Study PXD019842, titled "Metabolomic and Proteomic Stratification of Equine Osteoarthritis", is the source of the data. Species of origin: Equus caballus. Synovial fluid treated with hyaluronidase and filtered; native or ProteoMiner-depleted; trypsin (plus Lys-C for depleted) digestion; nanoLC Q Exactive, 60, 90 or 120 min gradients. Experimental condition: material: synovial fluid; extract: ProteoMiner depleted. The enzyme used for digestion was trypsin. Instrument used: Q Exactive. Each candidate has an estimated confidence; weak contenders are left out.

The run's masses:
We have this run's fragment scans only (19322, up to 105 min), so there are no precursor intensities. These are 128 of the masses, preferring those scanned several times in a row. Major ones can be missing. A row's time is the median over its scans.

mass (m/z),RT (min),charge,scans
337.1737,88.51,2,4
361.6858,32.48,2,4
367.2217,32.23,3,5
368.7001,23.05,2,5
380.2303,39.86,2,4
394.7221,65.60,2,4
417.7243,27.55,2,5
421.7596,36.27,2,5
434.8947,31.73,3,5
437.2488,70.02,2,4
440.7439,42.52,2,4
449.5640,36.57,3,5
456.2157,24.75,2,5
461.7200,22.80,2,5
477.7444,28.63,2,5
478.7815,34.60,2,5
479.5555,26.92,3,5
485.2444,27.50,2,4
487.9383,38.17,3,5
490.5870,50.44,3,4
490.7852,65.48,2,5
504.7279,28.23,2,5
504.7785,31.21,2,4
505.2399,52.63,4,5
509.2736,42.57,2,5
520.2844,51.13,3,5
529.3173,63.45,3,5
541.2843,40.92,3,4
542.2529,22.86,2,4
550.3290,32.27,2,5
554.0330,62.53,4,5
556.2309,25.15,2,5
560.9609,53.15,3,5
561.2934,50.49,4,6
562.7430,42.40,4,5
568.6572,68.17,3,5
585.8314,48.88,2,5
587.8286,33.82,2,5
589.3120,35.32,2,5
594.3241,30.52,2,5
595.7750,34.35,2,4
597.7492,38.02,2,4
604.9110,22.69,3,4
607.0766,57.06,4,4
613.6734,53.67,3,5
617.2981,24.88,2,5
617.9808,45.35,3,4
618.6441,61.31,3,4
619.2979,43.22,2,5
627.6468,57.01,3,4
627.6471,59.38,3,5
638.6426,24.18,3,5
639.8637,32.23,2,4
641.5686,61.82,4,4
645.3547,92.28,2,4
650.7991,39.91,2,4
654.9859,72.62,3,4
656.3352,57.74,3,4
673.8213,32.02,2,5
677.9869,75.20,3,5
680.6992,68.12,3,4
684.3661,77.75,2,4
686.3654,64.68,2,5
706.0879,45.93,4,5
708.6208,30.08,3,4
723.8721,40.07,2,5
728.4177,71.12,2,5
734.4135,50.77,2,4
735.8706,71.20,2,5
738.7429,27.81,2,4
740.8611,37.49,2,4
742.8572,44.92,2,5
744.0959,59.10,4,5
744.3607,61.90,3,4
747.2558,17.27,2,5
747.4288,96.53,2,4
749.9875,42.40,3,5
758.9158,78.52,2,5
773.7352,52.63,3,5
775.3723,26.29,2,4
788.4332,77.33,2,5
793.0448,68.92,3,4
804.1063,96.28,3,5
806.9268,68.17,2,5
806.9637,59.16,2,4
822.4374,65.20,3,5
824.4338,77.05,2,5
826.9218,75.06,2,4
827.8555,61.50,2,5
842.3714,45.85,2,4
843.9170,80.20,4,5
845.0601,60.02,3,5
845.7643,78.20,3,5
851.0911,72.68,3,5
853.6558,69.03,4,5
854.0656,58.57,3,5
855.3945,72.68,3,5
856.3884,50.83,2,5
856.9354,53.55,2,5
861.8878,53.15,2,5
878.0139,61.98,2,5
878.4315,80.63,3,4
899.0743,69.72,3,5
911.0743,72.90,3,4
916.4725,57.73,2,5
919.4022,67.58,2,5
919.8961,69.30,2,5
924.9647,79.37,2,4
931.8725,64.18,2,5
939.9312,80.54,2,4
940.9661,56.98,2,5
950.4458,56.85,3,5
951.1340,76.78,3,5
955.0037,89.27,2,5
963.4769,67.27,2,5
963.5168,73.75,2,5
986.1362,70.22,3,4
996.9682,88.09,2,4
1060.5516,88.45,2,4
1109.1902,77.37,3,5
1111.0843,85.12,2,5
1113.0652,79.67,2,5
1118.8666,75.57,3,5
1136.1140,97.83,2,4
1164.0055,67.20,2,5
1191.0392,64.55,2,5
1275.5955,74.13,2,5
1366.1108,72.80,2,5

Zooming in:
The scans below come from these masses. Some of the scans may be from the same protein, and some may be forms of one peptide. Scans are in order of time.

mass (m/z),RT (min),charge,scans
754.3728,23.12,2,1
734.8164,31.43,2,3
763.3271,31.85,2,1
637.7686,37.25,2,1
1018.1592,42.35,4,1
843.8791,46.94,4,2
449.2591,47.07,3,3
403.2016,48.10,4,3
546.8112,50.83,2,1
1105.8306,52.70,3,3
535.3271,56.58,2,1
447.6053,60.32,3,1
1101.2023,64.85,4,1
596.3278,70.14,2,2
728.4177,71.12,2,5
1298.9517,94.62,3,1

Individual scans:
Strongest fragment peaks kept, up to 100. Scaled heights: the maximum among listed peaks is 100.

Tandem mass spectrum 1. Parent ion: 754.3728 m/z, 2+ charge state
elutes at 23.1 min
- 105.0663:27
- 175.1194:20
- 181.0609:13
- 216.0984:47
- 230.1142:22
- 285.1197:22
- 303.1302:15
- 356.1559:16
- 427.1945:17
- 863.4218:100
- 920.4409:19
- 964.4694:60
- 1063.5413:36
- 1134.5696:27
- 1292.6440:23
Peptide: SQSAAVTPSSTASSAR
Reliability: 0.90
Peaks accounted for: {"175.12": "y1", "863.42": "y9", "964.47": "y10", "1063.54": "y11", "1134.57": "y12", "1292.64": "y14", "216.10": "b2", "303.13": "b3", "285.12": "b3-H2O", "356.16": "b4-H2O", "427.19": "b5-H2O", "230.11": "int. SAA"}

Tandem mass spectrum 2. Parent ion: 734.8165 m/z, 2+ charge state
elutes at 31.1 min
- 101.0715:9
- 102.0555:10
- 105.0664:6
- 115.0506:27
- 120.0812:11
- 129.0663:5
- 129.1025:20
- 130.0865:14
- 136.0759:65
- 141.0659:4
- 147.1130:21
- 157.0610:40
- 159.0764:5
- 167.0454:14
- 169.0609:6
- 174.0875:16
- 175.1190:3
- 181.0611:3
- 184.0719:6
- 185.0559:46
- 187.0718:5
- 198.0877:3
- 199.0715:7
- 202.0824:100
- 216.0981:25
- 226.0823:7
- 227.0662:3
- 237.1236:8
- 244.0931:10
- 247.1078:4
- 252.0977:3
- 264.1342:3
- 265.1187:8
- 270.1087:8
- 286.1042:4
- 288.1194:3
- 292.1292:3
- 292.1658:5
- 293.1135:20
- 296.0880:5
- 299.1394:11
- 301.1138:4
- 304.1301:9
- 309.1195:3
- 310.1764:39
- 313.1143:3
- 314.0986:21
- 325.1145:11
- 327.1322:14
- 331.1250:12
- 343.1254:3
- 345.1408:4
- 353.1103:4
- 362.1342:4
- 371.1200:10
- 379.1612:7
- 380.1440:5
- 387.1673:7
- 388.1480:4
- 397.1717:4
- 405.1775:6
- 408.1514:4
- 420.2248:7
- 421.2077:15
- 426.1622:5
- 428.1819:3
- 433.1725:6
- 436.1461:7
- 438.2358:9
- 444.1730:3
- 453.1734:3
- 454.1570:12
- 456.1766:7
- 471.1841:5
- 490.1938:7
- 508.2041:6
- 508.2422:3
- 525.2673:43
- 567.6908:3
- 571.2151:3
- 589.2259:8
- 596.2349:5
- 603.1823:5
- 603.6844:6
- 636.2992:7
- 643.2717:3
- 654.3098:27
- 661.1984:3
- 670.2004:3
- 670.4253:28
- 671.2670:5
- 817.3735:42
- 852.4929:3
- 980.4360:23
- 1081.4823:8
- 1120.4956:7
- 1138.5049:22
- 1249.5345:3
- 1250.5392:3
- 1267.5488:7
Peptide: SNEGTYYESQYK
Reliability: 0.99
Peaks accounted for: {"147.11": "y1", "310.18": "y2", "438.24": "y3", "525.27": "y4", "654.31": "y5", "817.37": "y6", "980.44": "y7", "1081.48": "y8", "1138.50": "y9", "1267.55": "y10", "202.08": "b2", "331.13": "b3", "388.15": "b4", "129.10": "y1-H2O", "130.09": "y1-NH3", "292.17": "y2-H2O", "420.22": "y3-H2O", "421.21": "y3-NH3", "508.24": "y4-NH3", "636.30": "y5-H2O", "1120.50": "y9-H2O", "1249.53": "y10-H2O", "184.07": "b2-H2O", "185.06": "b2-NH3", "313.11": "b3-H2O", "314.10": "b3-NH3", "371.12": "b4-NH3", "471.18": "b5-H2O", "174.09": "a2", "141.07": "int. GT-H2O", "159.08": "int. GT", "169.06": "int. EG-H2O", "187.07": "int. EG", "198.09": "int. SQ-H2O", "216.10": "int. SQ", "226.08": "int. NE-H2O", "237.12": "int. TY-CO", "244.09": "int. NE", "247.11": "int. TY-H2O", "264.13": "int. QY-CO", "265.12": "int. TY", "270.11": "int. EGT-H2O", "288.12": "int. EGT", "292.13": "int. QY", "293.11": "int. YE", "299.14": "int. YY-CO", "301.11": "int. NEG", "327.13": "int. YY", "345.14": "int. ESQ", "362.13": "int. YES-H2O", "379.16": "int. SQY", "380.14": "int. YES", "428.18": "int. TYY", "456.18": "int. YYE", "508.20": "int. YESQ", "101.07": "imm Q", "102.06": "imm E", "136.08": "imm Y", "1250.54": "y10-H2O isotope"}

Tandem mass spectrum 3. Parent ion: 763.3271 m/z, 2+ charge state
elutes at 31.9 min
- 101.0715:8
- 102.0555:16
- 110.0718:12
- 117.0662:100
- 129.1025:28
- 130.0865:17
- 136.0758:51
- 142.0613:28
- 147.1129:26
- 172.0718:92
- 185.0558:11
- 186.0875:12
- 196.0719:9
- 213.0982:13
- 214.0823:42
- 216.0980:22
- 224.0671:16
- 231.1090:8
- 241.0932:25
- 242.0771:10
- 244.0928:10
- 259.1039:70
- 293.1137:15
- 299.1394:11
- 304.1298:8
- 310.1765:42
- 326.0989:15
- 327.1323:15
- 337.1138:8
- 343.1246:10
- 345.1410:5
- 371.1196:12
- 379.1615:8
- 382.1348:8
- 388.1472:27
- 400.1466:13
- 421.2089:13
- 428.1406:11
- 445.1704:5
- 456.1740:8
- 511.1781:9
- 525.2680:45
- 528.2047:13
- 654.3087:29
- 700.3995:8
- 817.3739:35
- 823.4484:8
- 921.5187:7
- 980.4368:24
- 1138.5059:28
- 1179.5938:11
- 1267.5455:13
Relative to scan 2, this peptide measures about 57.02 Da heavier. Shared peaks include that scan's y1, y2, y4, y5, y6, y7, y9 and y10. Shifted by that mass: that scan's b2 to 259.10, b3 to 388.15, b4 to 445.17.
Peptide: (cam)-SNEGTYYESQYK
Reliability: 0.60
Peaks accounted for: {"147.11": "y1", "310.18": "y2", "525.27": "y4", "654.31": "y5", "817.37": "y6", "980.44": "y7", "1138.51": "y9", "1267.55": "y10", "259.10": "b2", "388.15": "b3", "445.17": "b4", "129.10": "y1-H2O", "130.09": "y1-NH3", "421.21": "y3-NH3", "241.09": "b2-H2O", "242.08": "b2-NH3", "371.12": "b3-NH3", "428.14": "b4-NH3", "528.20": "b5-H2O", "117.07": "a1", "231.11": "a2", "216.10": "int. SQ", "244.09": "int. NE", "293.11": "int. YE", "299.14": "int. YY-CO", "327.13": "int. YY", "345.14": "int. ESQ", "379.16": "int. SQY", "456.17": "int. YYE", "101.07": "imm Q", "102.06": "imm E", "136.08": "imm Y"}

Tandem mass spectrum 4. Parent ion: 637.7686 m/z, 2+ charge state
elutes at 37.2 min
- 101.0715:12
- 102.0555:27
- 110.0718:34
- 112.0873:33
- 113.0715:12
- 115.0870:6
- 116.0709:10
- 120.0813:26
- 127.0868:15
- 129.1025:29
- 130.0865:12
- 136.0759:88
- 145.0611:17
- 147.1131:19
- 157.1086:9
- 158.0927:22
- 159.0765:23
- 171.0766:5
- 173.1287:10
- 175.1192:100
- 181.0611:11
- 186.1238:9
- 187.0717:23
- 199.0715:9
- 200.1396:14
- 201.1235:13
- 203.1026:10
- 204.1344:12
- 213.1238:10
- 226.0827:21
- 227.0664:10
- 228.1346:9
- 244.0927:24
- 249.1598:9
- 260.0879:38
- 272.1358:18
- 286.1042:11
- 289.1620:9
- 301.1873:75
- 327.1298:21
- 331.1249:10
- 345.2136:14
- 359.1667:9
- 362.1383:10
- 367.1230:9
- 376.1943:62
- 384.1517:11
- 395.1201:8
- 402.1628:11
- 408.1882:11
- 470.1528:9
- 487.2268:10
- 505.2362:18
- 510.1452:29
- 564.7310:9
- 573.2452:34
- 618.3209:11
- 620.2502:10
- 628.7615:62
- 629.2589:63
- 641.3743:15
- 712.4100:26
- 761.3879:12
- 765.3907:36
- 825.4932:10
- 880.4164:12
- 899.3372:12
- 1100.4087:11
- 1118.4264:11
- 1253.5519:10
Peptide: ENEDFLESNR + a sodium ion in place of a proton (+21.982 Da) (site open)
Reliability: 0.90
Peaks accounted for: {"175.12": "y1", "289.16": "y2", "376.19": "y3", "505.24": "y4", "618.32": "y5", "765.39": "y6", "880.42": "y7", "573.25": "y9++", "244.09": "b2", "395.12": "b3", "510.15": "b4", "899.34": "b7", "1100.41": "b9", "157.11": "y1-H2O", "158.09": "y1-NH3", "272.14": "y2-NH3", "359.17": "y3-NH3", "487.23": "y4-H2O", "564.73": "y9-NH3++", "226.08": "b2-H2O", "227.07": "b2-NH3", "102.06": "a1", "367.12": "a3", "628.76": "parent-H2O++", "629.26": "parent-NH3++", "331.12": "int. ESN", "112.09": "imm R-NH3", "120.08": "imm F"}

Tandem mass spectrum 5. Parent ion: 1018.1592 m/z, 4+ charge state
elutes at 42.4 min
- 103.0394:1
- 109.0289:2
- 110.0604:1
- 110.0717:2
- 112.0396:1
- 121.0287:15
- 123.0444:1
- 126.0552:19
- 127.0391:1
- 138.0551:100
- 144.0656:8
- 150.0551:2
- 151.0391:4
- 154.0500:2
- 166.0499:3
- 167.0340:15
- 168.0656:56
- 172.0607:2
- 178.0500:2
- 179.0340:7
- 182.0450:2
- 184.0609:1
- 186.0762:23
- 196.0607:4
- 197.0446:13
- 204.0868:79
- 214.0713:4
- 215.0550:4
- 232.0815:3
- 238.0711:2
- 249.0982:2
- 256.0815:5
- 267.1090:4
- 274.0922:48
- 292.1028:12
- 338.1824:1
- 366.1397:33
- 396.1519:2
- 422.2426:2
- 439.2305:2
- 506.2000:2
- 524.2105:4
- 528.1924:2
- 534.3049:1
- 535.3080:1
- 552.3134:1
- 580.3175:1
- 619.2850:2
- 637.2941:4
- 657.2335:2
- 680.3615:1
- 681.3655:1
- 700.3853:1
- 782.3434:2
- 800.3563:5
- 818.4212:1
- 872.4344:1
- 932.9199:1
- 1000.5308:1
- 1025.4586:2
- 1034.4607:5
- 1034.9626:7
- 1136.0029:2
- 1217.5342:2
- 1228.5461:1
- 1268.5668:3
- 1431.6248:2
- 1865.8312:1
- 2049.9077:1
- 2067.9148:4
Peptide: EHEGAIYPDN(HexNAc4Hex5NeuAc2)TTDFQK
Reliability: 0.90
Peaks accounted for: {"422.24": "y3", "1228.55": "y10", "267.11": "b2", "396.15": "b3", "524.21": "b5", "637.29": "b6", "800.36": "b7", "249.10": "b2-H2O", "506.20": "b5-H2O", "619.29": "b6-H2O", "782.34": "b7-H2O", "138.06": "HexNAc fragment oxonium", "144.07": "HexNAc fragment oxonium", "168.07": "HexNAc-2H2O oxonium", "186.08": "HexNAc-H2O oxonium", "204.09": "HexNAc oxonium", "274.09": "NeuAc-H2O oxonium", "292.10": "NeuAc oxonium", "366.14": "HexHexNAc oxonium", "528.19": "Hex2HexNAc oxonium", "657.23": "HexHexNAcNeuAc oxonium", "932.92": "Y0++", "1034.46": "Y1++", "1136.00": "Y2++", "2067.91": "Y1", "110.07": "imm H", "1034.96": "Y1++ isotope"}

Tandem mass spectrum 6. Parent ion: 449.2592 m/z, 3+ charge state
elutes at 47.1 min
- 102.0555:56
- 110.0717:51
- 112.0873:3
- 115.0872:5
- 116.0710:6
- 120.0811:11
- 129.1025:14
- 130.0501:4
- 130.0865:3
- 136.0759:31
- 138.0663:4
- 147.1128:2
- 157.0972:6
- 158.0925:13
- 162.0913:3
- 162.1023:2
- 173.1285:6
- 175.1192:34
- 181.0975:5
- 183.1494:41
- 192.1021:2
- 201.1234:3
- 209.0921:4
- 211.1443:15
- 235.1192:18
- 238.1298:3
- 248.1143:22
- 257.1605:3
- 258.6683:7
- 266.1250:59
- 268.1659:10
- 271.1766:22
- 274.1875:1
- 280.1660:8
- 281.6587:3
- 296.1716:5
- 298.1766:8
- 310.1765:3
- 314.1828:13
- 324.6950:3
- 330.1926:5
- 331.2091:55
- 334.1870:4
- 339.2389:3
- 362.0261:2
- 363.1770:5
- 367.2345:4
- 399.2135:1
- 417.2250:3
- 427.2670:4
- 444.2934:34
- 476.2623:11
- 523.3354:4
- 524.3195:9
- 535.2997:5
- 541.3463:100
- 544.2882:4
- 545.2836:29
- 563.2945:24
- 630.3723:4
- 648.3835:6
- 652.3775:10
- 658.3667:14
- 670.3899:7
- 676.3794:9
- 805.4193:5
Peptide: GAHPLSIEPIGVR
Reliability: 0.99
Peaks accounted for: {"175.12": "y1", "274.19": "y2", "331.21": "y3", "444.29": "y4", "541.35": "y5", "271.18": "y5++", "670.39": "y6", "266.13": "b3", "363.18": "b4", "476.26": "b5", "563.29": "b6", "676.38": "b7", "805.42": "b8", "158.09": "y1-NH3", "257.16": "y2-NH3", "314.18": "y3-NH3", "427.27": "y4-NH3", "524.32": "y5-NH3", "652.38": "y6-H2O", "248.11": "b3-H2O", "545.28": "b6-H2O", "658.37": "b7-H2O", "238.13": "a3", "535.30": "a6", "648.38": "a7", "129.10": "int. GV-CO", "157.10": "int. GV", "173.13": "int. LS-CO", "183.15": "int. PL-CO", "201.12": "int. LS", "211.14": "int. PL", "235.12": "int. HP", "268.17": "int. PIG", "280.17": "int. PLS-H2O", "298.18": "int. PLS", "367.23": "int. PIGV", "102.06": "imm E", "110.07": "imm H", "112.09": "imm R-NH3"}

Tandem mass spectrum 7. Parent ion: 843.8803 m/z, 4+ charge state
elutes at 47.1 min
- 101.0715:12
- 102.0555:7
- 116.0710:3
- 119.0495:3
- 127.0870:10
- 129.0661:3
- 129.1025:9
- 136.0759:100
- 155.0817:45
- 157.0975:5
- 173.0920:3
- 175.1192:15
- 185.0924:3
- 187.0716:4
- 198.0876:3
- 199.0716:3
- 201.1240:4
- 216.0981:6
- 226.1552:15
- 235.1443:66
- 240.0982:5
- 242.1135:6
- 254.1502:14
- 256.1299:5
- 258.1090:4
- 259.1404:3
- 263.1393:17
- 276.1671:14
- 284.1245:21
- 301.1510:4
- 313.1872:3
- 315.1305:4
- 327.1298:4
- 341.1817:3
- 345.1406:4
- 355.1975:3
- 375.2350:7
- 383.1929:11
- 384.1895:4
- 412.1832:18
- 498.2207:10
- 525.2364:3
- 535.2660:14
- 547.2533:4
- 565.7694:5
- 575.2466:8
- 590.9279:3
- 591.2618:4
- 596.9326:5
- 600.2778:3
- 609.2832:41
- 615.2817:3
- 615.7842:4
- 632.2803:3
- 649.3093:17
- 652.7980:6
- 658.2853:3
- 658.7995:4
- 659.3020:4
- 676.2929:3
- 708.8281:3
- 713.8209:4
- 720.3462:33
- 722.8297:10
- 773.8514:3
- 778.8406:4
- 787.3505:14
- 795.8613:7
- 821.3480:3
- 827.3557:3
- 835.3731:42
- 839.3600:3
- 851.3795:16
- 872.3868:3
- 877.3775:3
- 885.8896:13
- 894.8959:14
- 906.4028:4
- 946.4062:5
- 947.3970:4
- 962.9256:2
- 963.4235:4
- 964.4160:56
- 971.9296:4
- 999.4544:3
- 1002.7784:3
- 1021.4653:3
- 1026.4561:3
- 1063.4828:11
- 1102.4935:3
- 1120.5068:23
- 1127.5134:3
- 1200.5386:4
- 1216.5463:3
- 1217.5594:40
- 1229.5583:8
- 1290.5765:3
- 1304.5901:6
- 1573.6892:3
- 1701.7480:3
Peptide: VYPGEQYTYVMH(cam)ASQEQSPGVEDANC(cam)VTR
Reliability: 0.20
Could also be: VYPGE(cam)QYTYVMHASQEQSPGVEDANC(cam)VTR (0.15); (cam)-VYPGEQYTYVMHASQEQSPGVEDANC(cam)VTR (0.10)
The fragments leave the site open.
Fragments explained for the first candidate: {"175.12": "y1", "276.17": "y2", "375.24": "y3", "535.27": "y4", "649.31": "y5", "720.35": "y6", "835.37": "y7", "964.42": "y8", "1063.48": "y9", "1120.51": "y10", "1217.56": "y11", "609.28": "y11++", "1304.59": "y12", "652.80": "y12++", "263.14": "b2", "906.40": "b15++", "259.14": "y2-NH3", "632.28": "y5-NH3", "946.41": "y8-H2O", "947.40": "y8-NH3", "1102.49": "y10-H2O", "600.28": "y11-H2O++", "1127.51": "y20-H2O++", "235.14": "a2", "127.09": "int. PG-CO", "129.10": "int. GV-CO", "155.08": "int. PG", "157.10": "int. GV", "185.09": "int. SP", "187.07": "int. GE", "198.09": "int. SQ-H2O", "201.12": "int. VT", "216.10": "int. SQ", "240.10": "int. EQ-H2O", "242.11": "int. SPG", "254.15": "int. PGV", "258.11": "int. EQ", "284.12": "int. PGE", "315.13": "int. GEQ", "327.13": "int. SQE-H2O", "341.18": "int. SPGV", "345.14": "int. SQE", "383.19": "int. PGVE", "412.18": "int. PGEQ", "498.22": "int. PGVED", "575.25": "int. PGEQY", "676.29": "int. PGEQYT", "101.07": "imm Q", "102.06": "imm E", "136.08": "imm Y"}

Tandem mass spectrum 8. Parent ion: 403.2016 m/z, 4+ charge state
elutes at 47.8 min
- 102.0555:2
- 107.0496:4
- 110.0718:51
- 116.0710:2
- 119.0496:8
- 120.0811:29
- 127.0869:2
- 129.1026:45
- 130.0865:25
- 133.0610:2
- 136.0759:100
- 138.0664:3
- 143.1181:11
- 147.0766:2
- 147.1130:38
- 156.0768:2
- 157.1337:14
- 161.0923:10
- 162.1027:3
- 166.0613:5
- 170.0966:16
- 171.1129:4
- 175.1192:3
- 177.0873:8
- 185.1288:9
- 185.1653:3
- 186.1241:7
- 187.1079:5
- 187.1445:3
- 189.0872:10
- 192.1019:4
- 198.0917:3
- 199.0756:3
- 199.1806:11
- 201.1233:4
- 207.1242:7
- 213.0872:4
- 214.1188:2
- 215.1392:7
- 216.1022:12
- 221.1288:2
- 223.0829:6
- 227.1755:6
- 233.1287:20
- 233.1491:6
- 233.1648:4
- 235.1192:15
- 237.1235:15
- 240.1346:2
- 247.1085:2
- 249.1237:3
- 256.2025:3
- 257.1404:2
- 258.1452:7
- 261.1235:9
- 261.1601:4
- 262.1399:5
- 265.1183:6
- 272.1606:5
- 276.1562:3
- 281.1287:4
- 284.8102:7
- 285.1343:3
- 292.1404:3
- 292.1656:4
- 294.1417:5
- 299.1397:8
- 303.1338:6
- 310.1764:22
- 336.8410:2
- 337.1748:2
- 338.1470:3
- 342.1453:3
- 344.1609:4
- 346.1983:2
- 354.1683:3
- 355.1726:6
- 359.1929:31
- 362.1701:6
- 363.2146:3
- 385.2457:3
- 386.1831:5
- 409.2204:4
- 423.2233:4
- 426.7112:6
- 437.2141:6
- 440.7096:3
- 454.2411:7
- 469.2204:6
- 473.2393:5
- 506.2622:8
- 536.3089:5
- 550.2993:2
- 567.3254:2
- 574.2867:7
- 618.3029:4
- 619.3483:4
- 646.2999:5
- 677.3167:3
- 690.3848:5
Peptide: PYTFHPHGVTYYK
Reliability: 0.99
Peaks accounted for: {"147.11": "y1", "310.18": "y2", "473.24": "y3", "237.12": "y3++", "574.29": "y4", "261.12": "b2", "362.17": "b3", "646.30": "b5", "440.71": "b7++", "294.14": "b7+++", "469.22": "b8++", "129.10": "y1-H2O", "130.09": "y1-NH3", "292.17": "y2-H2O", "147.08": "y2-NH3++", "344.16": "b3-H2O", "233.13": "a2", "618.30": "a5", "201.12": "int. VT", "207.12": "int. HP-CO", "221.13": "int. TF-CO", "235.12": "int. HP", "240.13": "int. GVT-H2O", "247.11": "int. YT-H2O", "249.12": "int. TF", "257.14": "int. FH-CO", "258.15": "int. GVT", "265.12": "int. YT", "285.13": "int. FH", "292.14": "int. PHG", "386.18": "int. TFH", "110.07": "imm H", "120.08": "imm F", "136.08": "imm Y"}

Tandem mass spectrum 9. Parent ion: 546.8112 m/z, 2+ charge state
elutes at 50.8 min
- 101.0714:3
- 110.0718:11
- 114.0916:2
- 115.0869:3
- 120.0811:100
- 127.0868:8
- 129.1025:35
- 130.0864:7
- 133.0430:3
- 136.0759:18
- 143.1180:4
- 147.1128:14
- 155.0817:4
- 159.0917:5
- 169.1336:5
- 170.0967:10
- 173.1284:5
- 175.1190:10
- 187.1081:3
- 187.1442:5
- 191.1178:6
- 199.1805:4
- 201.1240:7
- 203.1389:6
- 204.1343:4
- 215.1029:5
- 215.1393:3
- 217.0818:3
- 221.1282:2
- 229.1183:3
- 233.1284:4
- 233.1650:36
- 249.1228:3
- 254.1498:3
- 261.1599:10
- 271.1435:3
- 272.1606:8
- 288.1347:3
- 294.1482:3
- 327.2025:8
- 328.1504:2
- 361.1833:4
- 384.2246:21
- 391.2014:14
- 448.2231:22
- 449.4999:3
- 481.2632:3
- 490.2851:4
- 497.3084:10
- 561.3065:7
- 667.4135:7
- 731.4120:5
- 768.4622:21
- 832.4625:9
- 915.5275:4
Peptide: IFTGLIGPM(ox)K
Reliability: 0.90
Could also be: IFTGLIGP(ox)MK (0.10)
The fragments leave the site open.
Fragments explained for the first candidate: {"147.11": "y1", "294.15": "y2", "391.20": "y3", "448.22": "y4", "561.31": "y5", "731.41": "y7", "832.46": "y8", "261.16": "b2", "129.10": "y1-H2O", "130.09": "y1-NH3", "327.20": "y3-CH4SO", "384.22": "y4-CH4SO", "497.31": "y5-CH4SO", "667.41": "y7-CH4SO", "768.46": "y8-CH4SO", "915.53": "y9-CH4SO", "481.26": "y9-H2O++", "233.17": "a2", "127.09": "int. GP-CO", "155.08": "int. GP", "221.13": "int. FT-CO", "249.12": "int. FT", "254.15": "int. TGL-H2O", "272.16": "int. TGL", "120.08": "imm F"}

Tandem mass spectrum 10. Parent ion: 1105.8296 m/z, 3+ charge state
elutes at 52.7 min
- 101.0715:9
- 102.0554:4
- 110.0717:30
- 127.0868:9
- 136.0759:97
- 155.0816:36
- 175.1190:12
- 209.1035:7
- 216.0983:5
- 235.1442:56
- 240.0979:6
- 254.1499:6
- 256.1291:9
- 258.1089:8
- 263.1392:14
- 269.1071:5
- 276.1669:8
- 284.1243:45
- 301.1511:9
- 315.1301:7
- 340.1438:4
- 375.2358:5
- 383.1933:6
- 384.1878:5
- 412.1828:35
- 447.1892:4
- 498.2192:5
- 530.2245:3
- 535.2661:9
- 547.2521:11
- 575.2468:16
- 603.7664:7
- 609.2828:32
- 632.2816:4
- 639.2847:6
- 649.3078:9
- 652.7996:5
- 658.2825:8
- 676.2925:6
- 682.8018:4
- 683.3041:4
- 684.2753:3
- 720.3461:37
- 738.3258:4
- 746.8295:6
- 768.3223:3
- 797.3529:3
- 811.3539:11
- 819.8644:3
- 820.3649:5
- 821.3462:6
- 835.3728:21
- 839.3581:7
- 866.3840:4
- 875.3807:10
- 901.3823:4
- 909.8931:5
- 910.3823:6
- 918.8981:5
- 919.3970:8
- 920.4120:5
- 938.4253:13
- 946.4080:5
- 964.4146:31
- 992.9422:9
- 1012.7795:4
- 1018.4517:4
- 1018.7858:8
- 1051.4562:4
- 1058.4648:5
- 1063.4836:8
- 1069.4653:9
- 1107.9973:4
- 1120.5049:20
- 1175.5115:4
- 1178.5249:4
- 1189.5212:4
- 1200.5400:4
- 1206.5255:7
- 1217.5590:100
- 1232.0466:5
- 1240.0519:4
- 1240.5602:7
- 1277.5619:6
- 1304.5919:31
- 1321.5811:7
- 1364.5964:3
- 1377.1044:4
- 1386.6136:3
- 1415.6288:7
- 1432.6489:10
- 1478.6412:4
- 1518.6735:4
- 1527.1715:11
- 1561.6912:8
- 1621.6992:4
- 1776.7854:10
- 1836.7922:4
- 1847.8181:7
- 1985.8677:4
Peptide: VYPGEQYTYVMHASQEQSPGVEDANC(cam)VTR
Reliability: 0.99
Peaks accounted for: {"175.12": "y1", "276.17": "y2", "375.24": "y3", "535.27": "y4", "649.31": "y5", "720.35": "y6", "835.37": "y7", "964.41": "y8", "1063.48": "y9", "1120.50": "y10", "1217.56": "y11", "609.28": "y11++", "1304.59": "y12", "652.80": "y12++", "1432.65": "y13", "1561.69": "y14", "1776.79": "y16", "1847.82": "y17", "992.94": "y18++", "1058.46": "y19++", "1108.00": "y20++", "1189.52": "y21++", "1240.05": "y22++", "1321.58": "y23++", "1478.64": "y26++", "1527.17": "y27++", "1018.45": "y27+++", "263.14": "b2", "938.43": "b8", "632.28": "y5-NH3", "946.41": "y8-H2O", "1415.63": "y13-NH3", "1377.10": "y24-NH3++", "920.41": "b8-H2O", "1232.05": "b22-H2O++", "235.14": "a2", "127.09": "int. PG-CO", "155.08": "int. PG", "209.10": "int. HA", "216.10": "int. SQ", "240.10": "int. EQ-H2O", "254.15": "int. PGV", "258.11": "int. EQ", "269.11": "int. MH", "284.12": "int. PGE", "315.13": "int. GEQ", "340.14": "int. MHA", "383.19": "int. PGVE", "412.18": "int. PGEQ", "447.19": "int. YPGE", "498.22": "int. PGVED", "575.25": "int. PGEQY", "676.29": "int. PGEQYT", "101.07": "imm Q", "102.06": "imm E", "110.07": "imm H", "136.08": "imm Y", "1018.79": "y27+++ isotope", "1240.56": "y22++ isotope"}

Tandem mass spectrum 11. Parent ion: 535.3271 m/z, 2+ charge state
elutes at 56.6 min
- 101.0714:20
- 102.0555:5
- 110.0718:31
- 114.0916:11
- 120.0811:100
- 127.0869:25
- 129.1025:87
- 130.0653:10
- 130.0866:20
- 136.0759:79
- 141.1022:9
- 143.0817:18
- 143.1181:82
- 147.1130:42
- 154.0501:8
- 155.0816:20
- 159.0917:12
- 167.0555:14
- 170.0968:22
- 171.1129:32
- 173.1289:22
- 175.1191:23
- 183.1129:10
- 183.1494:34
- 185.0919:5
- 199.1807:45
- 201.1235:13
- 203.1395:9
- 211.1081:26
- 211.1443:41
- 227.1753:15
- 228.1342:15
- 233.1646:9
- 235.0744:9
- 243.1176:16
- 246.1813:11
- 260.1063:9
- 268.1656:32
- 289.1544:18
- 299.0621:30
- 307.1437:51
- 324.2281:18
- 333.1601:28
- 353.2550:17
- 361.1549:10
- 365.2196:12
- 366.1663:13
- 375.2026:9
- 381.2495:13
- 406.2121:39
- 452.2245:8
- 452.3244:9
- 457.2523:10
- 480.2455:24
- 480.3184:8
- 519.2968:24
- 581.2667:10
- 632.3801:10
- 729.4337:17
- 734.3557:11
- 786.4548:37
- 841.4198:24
Peptide: GLIGPLIVC(cam)K
Reliability: 0.95
Peaks accounted for: {"147.11": "y1", "307.14": "y2", "406.21": "y3", "519.30": "y4", "632.38": "y5", "729.43": "y6", "365.22": "y6++", "786.45": "y7", "171.11": "b2", "129.10": "y1-H2O", "130.09": "y1-NH3", "143.12": "a2", "268.17": "int. IGP", "324.23": "int. PLI", "381.25": "int. LIGP"}

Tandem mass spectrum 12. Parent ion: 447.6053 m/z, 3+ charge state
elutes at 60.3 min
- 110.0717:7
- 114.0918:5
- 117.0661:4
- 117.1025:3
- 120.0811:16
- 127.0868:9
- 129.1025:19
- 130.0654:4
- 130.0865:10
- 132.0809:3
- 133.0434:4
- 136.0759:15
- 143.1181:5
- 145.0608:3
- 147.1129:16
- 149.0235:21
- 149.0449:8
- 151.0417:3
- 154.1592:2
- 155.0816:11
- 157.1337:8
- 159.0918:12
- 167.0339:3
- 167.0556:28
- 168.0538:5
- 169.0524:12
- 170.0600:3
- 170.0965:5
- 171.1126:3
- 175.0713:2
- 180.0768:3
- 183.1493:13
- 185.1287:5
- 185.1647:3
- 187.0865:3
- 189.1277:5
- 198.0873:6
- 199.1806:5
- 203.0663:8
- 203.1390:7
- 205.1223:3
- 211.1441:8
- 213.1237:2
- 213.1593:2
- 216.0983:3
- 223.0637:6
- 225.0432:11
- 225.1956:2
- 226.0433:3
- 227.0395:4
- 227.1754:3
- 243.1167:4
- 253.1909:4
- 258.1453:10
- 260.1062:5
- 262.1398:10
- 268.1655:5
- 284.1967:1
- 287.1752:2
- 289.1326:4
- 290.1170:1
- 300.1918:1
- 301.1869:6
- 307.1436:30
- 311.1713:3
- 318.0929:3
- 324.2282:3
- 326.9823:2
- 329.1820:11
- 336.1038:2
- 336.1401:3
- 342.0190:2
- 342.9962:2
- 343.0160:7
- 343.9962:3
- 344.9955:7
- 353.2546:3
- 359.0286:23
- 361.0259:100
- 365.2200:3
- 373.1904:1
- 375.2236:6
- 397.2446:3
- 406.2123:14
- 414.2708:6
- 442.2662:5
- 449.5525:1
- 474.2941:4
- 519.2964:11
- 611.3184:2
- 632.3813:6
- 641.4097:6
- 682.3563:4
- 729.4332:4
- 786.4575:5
Against scan 11, this peptide measures about 271.15 Da heavier. Recurring here: scan 11's y1, y2, y3, y4, y5, y6, y6++ and y7. Moved by the same mass: that scan's b2 to 442.27 (b5 here).
Peptide: IASGLIGPLIVC(cam)K
Reliability: 0.99
Peaks accounted for: {"147.11": "y1", "307.14": "y2", "406.21": "y3", "519.30": "y4", "632.38": "y5", "729.43": "y6", "365.22": "y6++", "786.46": "y7", "185.13": "b2", "329.18": "b4", "442.27": "b5", "129.10": "y1-H2O", "130.09": "y1-NH3", "289.13": "y2-H2O", "290.12": "y2-NH3", "311.17": "b4-H2O", "157.13": "a2", "301.19": "a4", "414.27": "a5", "133.04": "imm C(cam)"}

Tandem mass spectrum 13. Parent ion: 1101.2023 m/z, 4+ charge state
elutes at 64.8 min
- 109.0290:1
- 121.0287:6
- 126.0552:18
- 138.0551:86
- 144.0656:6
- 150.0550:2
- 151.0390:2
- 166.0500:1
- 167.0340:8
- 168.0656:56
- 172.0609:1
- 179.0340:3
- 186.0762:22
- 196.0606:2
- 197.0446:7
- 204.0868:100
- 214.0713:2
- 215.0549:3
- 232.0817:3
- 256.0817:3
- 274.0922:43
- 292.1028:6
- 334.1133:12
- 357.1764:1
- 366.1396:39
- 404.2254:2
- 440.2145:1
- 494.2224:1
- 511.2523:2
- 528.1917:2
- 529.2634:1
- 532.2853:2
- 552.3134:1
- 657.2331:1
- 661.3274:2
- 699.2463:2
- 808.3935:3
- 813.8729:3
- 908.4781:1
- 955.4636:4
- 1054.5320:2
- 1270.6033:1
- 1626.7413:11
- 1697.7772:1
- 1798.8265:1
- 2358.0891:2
Peptide: unidentified

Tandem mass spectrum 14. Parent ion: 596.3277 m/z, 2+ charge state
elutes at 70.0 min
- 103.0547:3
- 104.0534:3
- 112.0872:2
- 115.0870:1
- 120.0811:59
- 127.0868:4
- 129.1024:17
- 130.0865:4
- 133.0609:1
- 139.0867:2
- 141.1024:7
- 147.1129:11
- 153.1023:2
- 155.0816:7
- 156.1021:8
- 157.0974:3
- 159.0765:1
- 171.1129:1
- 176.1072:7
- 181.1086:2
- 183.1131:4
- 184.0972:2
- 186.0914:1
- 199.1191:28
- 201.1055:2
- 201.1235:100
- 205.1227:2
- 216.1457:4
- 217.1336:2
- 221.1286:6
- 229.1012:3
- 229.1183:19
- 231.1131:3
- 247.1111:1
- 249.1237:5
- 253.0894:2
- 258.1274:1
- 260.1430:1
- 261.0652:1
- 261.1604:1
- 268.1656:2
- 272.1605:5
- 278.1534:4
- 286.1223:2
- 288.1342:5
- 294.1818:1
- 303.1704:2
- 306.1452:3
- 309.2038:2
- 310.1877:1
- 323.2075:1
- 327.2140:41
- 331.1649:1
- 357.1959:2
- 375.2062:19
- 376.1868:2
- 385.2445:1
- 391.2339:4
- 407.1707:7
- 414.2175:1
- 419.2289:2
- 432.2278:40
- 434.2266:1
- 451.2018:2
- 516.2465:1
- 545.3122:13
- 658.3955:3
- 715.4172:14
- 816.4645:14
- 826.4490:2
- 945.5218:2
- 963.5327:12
Peptide: DIFTGLIGPMK
Reliability: 0.99
Peaks accounted for: {"147.11": "y1", "278.15": "y2", "375.21": "y3", "432.23": "y4", "545.31": "y5", "658.40": "y6", "715.42": "y7", "816.46": "y8", "963.53": "y9", "229.12": "b2", "376.19": "b3", "129.10": "y1-H2O", "130.09": "y1-NH3", "260.14": "y2-H2O", "357.20": "y3-H2O", "414.22": "y4-H2O", "945.52": "y9-H2O", "516.25": "b5-H2O", "201.12": "a2", "127.09": "int. GP-CO", "155.08": "int. GP", "159.08": "int. TG", "171.11": "int. GL", "201.11": "int. PM-CO", "221.13": "int. FT-CO", "229.10": "int. PM", "231.11": "int. FT-H2O", "249.12": "int. FT", "261.16": "int. IF", "268.17": "int. IGP", "272.16": "int. TGL", "286.12": "int. GPM", "288.13": "int. FTG-H2O", "306.15": "int. FTG", "385.24": "int. TGLI", "419.23": "int. IFTG", "104.05": "imm M", "120.08": "imm F"}

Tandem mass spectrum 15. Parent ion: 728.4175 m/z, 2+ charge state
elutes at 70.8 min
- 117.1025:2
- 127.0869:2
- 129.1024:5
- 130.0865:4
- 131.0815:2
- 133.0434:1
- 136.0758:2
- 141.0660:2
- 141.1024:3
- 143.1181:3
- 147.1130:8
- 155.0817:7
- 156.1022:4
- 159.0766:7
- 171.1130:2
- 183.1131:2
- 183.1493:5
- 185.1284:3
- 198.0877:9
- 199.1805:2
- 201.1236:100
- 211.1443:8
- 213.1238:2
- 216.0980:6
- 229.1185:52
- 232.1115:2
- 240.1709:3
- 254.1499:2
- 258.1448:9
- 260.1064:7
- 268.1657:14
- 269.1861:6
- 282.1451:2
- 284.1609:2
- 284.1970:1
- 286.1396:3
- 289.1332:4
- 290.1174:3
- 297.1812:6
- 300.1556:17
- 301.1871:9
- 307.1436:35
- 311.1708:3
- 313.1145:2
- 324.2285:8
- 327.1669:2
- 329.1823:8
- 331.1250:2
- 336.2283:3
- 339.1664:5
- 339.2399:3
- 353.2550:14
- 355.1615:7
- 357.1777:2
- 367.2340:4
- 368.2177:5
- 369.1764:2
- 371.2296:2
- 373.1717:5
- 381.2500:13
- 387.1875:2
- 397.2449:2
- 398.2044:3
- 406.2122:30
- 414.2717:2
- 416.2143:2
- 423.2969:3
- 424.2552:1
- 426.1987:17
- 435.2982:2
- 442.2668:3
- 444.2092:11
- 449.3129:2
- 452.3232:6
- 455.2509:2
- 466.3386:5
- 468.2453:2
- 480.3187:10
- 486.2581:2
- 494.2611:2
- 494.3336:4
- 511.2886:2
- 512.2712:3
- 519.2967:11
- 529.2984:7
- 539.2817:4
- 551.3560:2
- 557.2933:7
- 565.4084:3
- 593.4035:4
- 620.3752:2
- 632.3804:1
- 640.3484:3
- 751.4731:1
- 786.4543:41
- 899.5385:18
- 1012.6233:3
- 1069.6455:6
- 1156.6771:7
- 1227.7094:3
Compared with scan 12, the neutral mass is about 115.03 Da heavier. Shared peaks include that scan's y1, y2, y3, y4, y5 and y7. Shifted by that mass: scan 12's b2 to 300.16 (b3 here), b4 to 444.21 (b5 here), b5 to 557.29 (b6 here).
Peptide: DIASGLIGPLIVC(cam)K
Reliability: 0.99
Peaks accounted for: {"147.11": "y1", "307.14": "y2", "406.21": "y3", "519.30": "y4", "632.38": "y5", "786.45": "y7", "899.54": "y8", "1012.62": "y9", "1069.65": "y10", "1156.68": "y11", "1227.71": "y12", "229.12": "b2", "300.16": "b3", "387.19": "b4", "444.21": "b5", "557.29": "b6", "129.10": "y1-H2O", "130.09": "y1-NH3", "289.13": "y2-H2O", "290.12": "y2-NH3", "282.15": "b3-H2O", "369.18": "b4-H2O", "426.20": "b5-H2O", "539.28": "b6-H2O", "201.12": "a2", "416.21": "a5", "529.30": "a6", "127.09": "int. GP-CO", "131.08": "int. AS-CO", "141.07": "int. AS-H2O", "143.12": "int. GL-CO", "155.08": "int. GP", "159.08": "int. AS", "171.11": "int. GL", "183.15": "int. PL-CO", "185.13": "int. IA", "198.09": "int. ASG-H2O", "211.14": "int. PL", "216.10": "int. ASG", "232.11": "int. VC(cam)-CO", "258.14": "int. SGL", "260.11": "int. VC(cam)", "268.17": "int. IGP", "284.20": "int. GLI", "324.23": "int. PLI", "329.18": "int. IASG", "371.23": "int. SGLI", "381.25": "int. LIGP", "423.30": "int. PLIV", "133.04": "imm C(cam)"}

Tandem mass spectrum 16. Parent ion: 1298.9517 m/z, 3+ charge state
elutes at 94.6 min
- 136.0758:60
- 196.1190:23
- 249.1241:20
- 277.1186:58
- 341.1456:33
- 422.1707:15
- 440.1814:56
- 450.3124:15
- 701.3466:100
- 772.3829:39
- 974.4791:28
Peptide: EFYLFPTVFDENESLLLDDNIQMFTTAPDQVDK
Reliability: 0.60
Peaks accounted for: {"701.35": "y6", "772.38": "y7", "974.48": "y9", "277.12": "b2", "440.18": "b3", "422.17": "b3-H2O", "249.12": "a2", "341.15": "int. PDQ", "136.08": "imm Y"}

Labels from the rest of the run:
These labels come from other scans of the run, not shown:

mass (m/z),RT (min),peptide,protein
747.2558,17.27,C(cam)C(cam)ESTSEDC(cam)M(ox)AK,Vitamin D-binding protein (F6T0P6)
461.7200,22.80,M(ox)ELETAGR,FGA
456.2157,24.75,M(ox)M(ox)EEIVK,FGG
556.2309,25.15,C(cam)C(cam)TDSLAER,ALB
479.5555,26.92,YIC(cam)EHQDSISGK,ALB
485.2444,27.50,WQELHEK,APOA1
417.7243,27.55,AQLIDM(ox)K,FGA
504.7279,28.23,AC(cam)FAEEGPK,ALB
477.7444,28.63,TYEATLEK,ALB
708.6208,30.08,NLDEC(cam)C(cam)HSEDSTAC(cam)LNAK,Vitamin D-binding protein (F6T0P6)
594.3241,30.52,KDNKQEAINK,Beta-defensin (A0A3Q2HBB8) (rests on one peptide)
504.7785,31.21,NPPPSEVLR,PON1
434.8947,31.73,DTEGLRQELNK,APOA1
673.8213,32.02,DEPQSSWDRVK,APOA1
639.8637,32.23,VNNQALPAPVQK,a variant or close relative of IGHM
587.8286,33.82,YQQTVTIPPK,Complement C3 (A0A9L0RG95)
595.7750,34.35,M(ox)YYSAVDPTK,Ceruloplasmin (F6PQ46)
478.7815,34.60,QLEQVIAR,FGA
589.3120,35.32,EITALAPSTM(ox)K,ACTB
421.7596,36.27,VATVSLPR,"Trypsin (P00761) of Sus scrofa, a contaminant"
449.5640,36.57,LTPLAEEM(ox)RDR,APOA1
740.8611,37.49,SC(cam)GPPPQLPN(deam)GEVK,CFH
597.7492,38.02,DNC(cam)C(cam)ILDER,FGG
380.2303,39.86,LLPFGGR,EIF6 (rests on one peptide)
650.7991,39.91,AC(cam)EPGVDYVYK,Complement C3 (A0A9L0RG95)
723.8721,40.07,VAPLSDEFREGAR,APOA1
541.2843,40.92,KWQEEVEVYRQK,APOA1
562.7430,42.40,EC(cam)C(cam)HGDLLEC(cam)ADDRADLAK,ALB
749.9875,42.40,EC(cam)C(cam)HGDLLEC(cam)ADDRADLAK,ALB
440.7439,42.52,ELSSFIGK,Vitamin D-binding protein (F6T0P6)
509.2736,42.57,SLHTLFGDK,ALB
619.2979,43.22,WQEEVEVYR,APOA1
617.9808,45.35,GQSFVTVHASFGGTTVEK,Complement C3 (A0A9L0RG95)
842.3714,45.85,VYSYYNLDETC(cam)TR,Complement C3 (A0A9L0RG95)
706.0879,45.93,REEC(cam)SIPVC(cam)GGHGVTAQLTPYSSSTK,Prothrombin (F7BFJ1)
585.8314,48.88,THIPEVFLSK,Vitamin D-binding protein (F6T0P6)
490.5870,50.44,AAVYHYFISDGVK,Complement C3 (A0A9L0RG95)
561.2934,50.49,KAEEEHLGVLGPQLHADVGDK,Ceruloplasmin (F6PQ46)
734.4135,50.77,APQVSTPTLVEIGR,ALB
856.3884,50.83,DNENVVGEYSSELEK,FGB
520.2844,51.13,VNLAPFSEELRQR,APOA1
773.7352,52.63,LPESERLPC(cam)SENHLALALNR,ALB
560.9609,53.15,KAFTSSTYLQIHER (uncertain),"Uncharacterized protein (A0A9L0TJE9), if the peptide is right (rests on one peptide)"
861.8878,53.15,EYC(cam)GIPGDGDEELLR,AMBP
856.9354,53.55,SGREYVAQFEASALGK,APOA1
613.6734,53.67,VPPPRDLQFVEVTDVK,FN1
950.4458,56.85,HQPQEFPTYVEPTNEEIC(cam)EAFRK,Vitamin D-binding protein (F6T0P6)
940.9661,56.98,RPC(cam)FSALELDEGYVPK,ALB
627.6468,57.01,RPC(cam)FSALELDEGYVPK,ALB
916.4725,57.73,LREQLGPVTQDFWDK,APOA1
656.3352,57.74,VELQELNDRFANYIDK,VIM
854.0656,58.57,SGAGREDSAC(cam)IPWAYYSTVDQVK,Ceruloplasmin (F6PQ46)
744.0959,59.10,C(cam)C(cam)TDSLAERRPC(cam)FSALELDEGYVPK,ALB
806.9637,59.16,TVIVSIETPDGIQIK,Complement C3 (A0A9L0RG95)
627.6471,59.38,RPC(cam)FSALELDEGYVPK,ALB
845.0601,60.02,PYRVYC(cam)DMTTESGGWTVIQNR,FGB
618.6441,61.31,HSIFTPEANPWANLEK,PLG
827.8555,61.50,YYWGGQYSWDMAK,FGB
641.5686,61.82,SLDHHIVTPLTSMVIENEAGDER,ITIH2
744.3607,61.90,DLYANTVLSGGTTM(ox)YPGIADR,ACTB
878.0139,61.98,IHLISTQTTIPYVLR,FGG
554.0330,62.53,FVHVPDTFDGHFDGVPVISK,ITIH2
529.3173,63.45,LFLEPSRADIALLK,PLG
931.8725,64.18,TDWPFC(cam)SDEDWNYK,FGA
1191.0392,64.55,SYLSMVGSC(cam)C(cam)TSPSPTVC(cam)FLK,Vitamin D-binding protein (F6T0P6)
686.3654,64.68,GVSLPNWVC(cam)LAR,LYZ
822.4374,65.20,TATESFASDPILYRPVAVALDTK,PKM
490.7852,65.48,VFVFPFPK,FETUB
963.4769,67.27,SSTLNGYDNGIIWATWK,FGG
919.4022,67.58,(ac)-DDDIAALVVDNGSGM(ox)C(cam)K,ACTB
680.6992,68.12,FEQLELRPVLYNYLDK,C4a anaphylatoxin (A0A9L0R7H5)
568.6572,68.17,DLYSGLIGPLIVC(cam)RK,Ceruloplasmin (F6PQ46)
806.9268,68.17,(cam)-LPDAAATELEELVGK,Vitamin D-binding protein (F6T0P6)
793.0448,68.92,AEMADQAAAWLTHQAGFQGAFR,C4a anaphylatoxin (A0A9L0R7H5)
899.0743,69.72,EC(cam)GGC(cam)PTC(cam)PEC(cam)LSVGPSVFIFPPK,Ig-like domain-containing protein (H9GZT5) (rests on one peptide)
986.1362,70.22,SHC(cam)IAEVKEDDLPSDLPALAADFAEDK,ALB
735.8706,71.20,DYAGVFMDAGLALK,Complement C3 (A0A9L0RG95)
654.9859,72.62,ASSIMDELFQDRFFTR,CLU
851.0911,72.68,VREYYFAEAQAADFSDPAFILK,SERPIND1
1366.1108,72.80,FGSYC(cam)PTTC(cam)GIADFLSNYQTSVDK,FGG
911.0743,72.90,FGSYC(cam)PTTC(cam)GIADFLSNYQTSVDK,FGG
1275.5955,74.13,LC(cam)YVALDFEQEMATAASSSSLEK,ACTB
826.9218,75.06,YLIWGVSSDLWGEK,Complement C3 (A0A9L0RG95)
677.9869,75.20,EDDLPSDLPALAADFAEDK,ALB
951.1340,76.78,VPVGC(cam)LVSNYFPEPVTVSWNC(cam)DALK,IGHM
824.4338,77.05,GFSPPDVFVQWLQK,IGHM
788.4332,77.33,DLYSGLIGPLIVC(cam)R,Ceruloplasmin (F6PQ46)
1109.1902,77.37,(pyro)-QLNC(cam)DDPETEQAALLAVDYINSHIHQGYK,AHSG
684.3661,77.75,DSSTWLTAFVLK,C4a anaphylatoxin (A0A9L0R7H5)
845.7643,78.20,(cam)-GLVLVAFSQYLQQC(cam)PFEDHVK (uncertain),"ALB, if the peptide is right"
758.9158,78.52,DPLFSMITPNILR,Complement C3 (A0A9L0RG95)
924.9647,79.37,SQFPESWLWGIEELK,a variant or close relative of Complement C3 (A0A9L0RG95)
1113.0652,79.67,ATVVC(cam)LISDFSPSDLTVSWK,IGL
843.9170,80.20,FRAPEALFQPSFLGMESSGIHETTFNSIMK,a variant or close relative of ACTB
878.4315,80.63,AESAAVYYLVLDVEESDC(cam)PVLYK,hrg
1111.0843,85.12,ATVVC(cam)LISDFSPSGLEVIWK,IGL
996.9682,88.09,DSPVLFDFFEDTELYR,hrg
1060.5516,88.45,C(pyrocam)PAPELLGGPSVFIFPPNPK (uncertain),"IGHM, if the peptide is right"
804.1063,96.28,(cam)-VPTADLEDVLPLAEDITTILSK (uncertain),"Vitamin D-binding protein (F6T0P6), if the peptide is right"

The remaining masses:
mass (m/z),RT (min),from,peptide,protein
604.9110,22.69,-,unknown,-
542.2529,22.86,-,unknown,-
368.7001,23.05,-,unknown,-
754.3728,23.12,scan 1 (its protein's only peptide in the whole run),SQSAAVTPSSTASSAR,ADRM1 (rests on one peptide)
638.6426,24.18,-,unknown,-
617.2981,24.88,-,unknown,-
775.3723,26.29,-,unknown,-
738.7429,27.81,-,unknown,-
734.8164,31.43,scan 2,SNEGTYYESQYK,Ceruloplasmin (F6PQ46)
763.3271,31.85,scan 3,(cam)-SNEGTYYESQYK (uncertain),"Ceruloplasmin (F6PQ46), if the peptide is right"
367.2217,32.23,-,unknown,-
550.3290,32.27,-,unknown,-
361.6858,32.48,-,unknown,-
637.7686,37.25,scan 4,ENEDFLESNR with a sodium ion in place of a proton (+21.982 Da); the site is not settled,Ceruloplasmin (F6PQ46)
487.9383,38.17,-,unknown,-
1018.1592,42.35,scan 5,EHEGAIYPDN(HexNAc4Hex5NeuAc2)TTDFQK,Ceruloplasmin (F6PQ46)
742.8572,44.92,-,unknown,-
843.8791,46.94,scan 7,VYPGEQYTYVMH(cam)ASQEQSPGVEDANC(cam)VTR (only a guess),"Ceruloplasmin (F6PQ46), if the peptide is right"
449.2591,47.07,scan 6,GAHPLSIEPIGVR,Ceruloplasmin (F6PQ46)
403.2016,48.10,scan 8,PYTFHPHGVTYYK,Ceruloplasmin (F6PQ46)
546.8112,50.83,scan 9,IFTGLIGPM(ox)K (site uncertain),Ceruloplasmin (F6PQ46)
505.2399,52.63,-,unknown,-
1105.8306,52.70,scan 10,VYPGEQYTYVMHASQEQSPGVEDANC(cam)VTR,Ceruloplasmin (F6PQ46)
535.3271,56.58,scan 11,GLIGPLIVC(cam)K,Ceruloplasmin (F6PQ46)
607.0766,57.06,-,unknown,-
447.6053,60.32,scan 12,IASGLIGPLIVC(cam)K,Ceruloplasmin (F6PQ46)
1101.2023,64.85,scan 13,unknown,-
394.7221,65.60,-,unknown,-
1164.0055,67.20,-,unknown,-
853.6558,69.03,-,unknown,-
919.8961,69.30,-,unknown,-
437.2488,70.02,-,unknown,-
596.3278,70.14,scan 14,DIFTGLIGPMK,Ceruloplasmin (F6PQ46)
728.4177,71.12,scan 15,DIASGLIGPLIVC(cam)K,Ceruloplasmin (F6PQ46)
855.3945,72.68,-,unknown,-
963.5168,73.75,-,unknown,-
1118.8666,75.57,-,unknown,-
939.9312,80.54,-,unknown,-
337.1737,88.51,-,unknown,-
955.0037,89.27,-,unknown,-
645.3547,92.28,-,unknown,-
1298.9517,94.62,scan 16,EFYLFPTVFDENESLLLDDNIQMFTTAPDQVDK (uncertain),"Ceruloplasmin (F6PQ46), if the peptide is right"
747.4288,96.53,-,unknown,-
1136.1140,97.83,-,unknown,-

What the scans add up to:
- Scans 2, 4, 5, 6, 8, 9, 10, 11, 12, 14 and 15: 11 peptides of Ceruloplasmin (CP, F6PQ46). These scans cover residues 115-143, 148-176, 187-200, 248-257, 468-480, 484-495 and 547-557 of its 1066 residues. Scans 3, 7 and 16 may belong here too.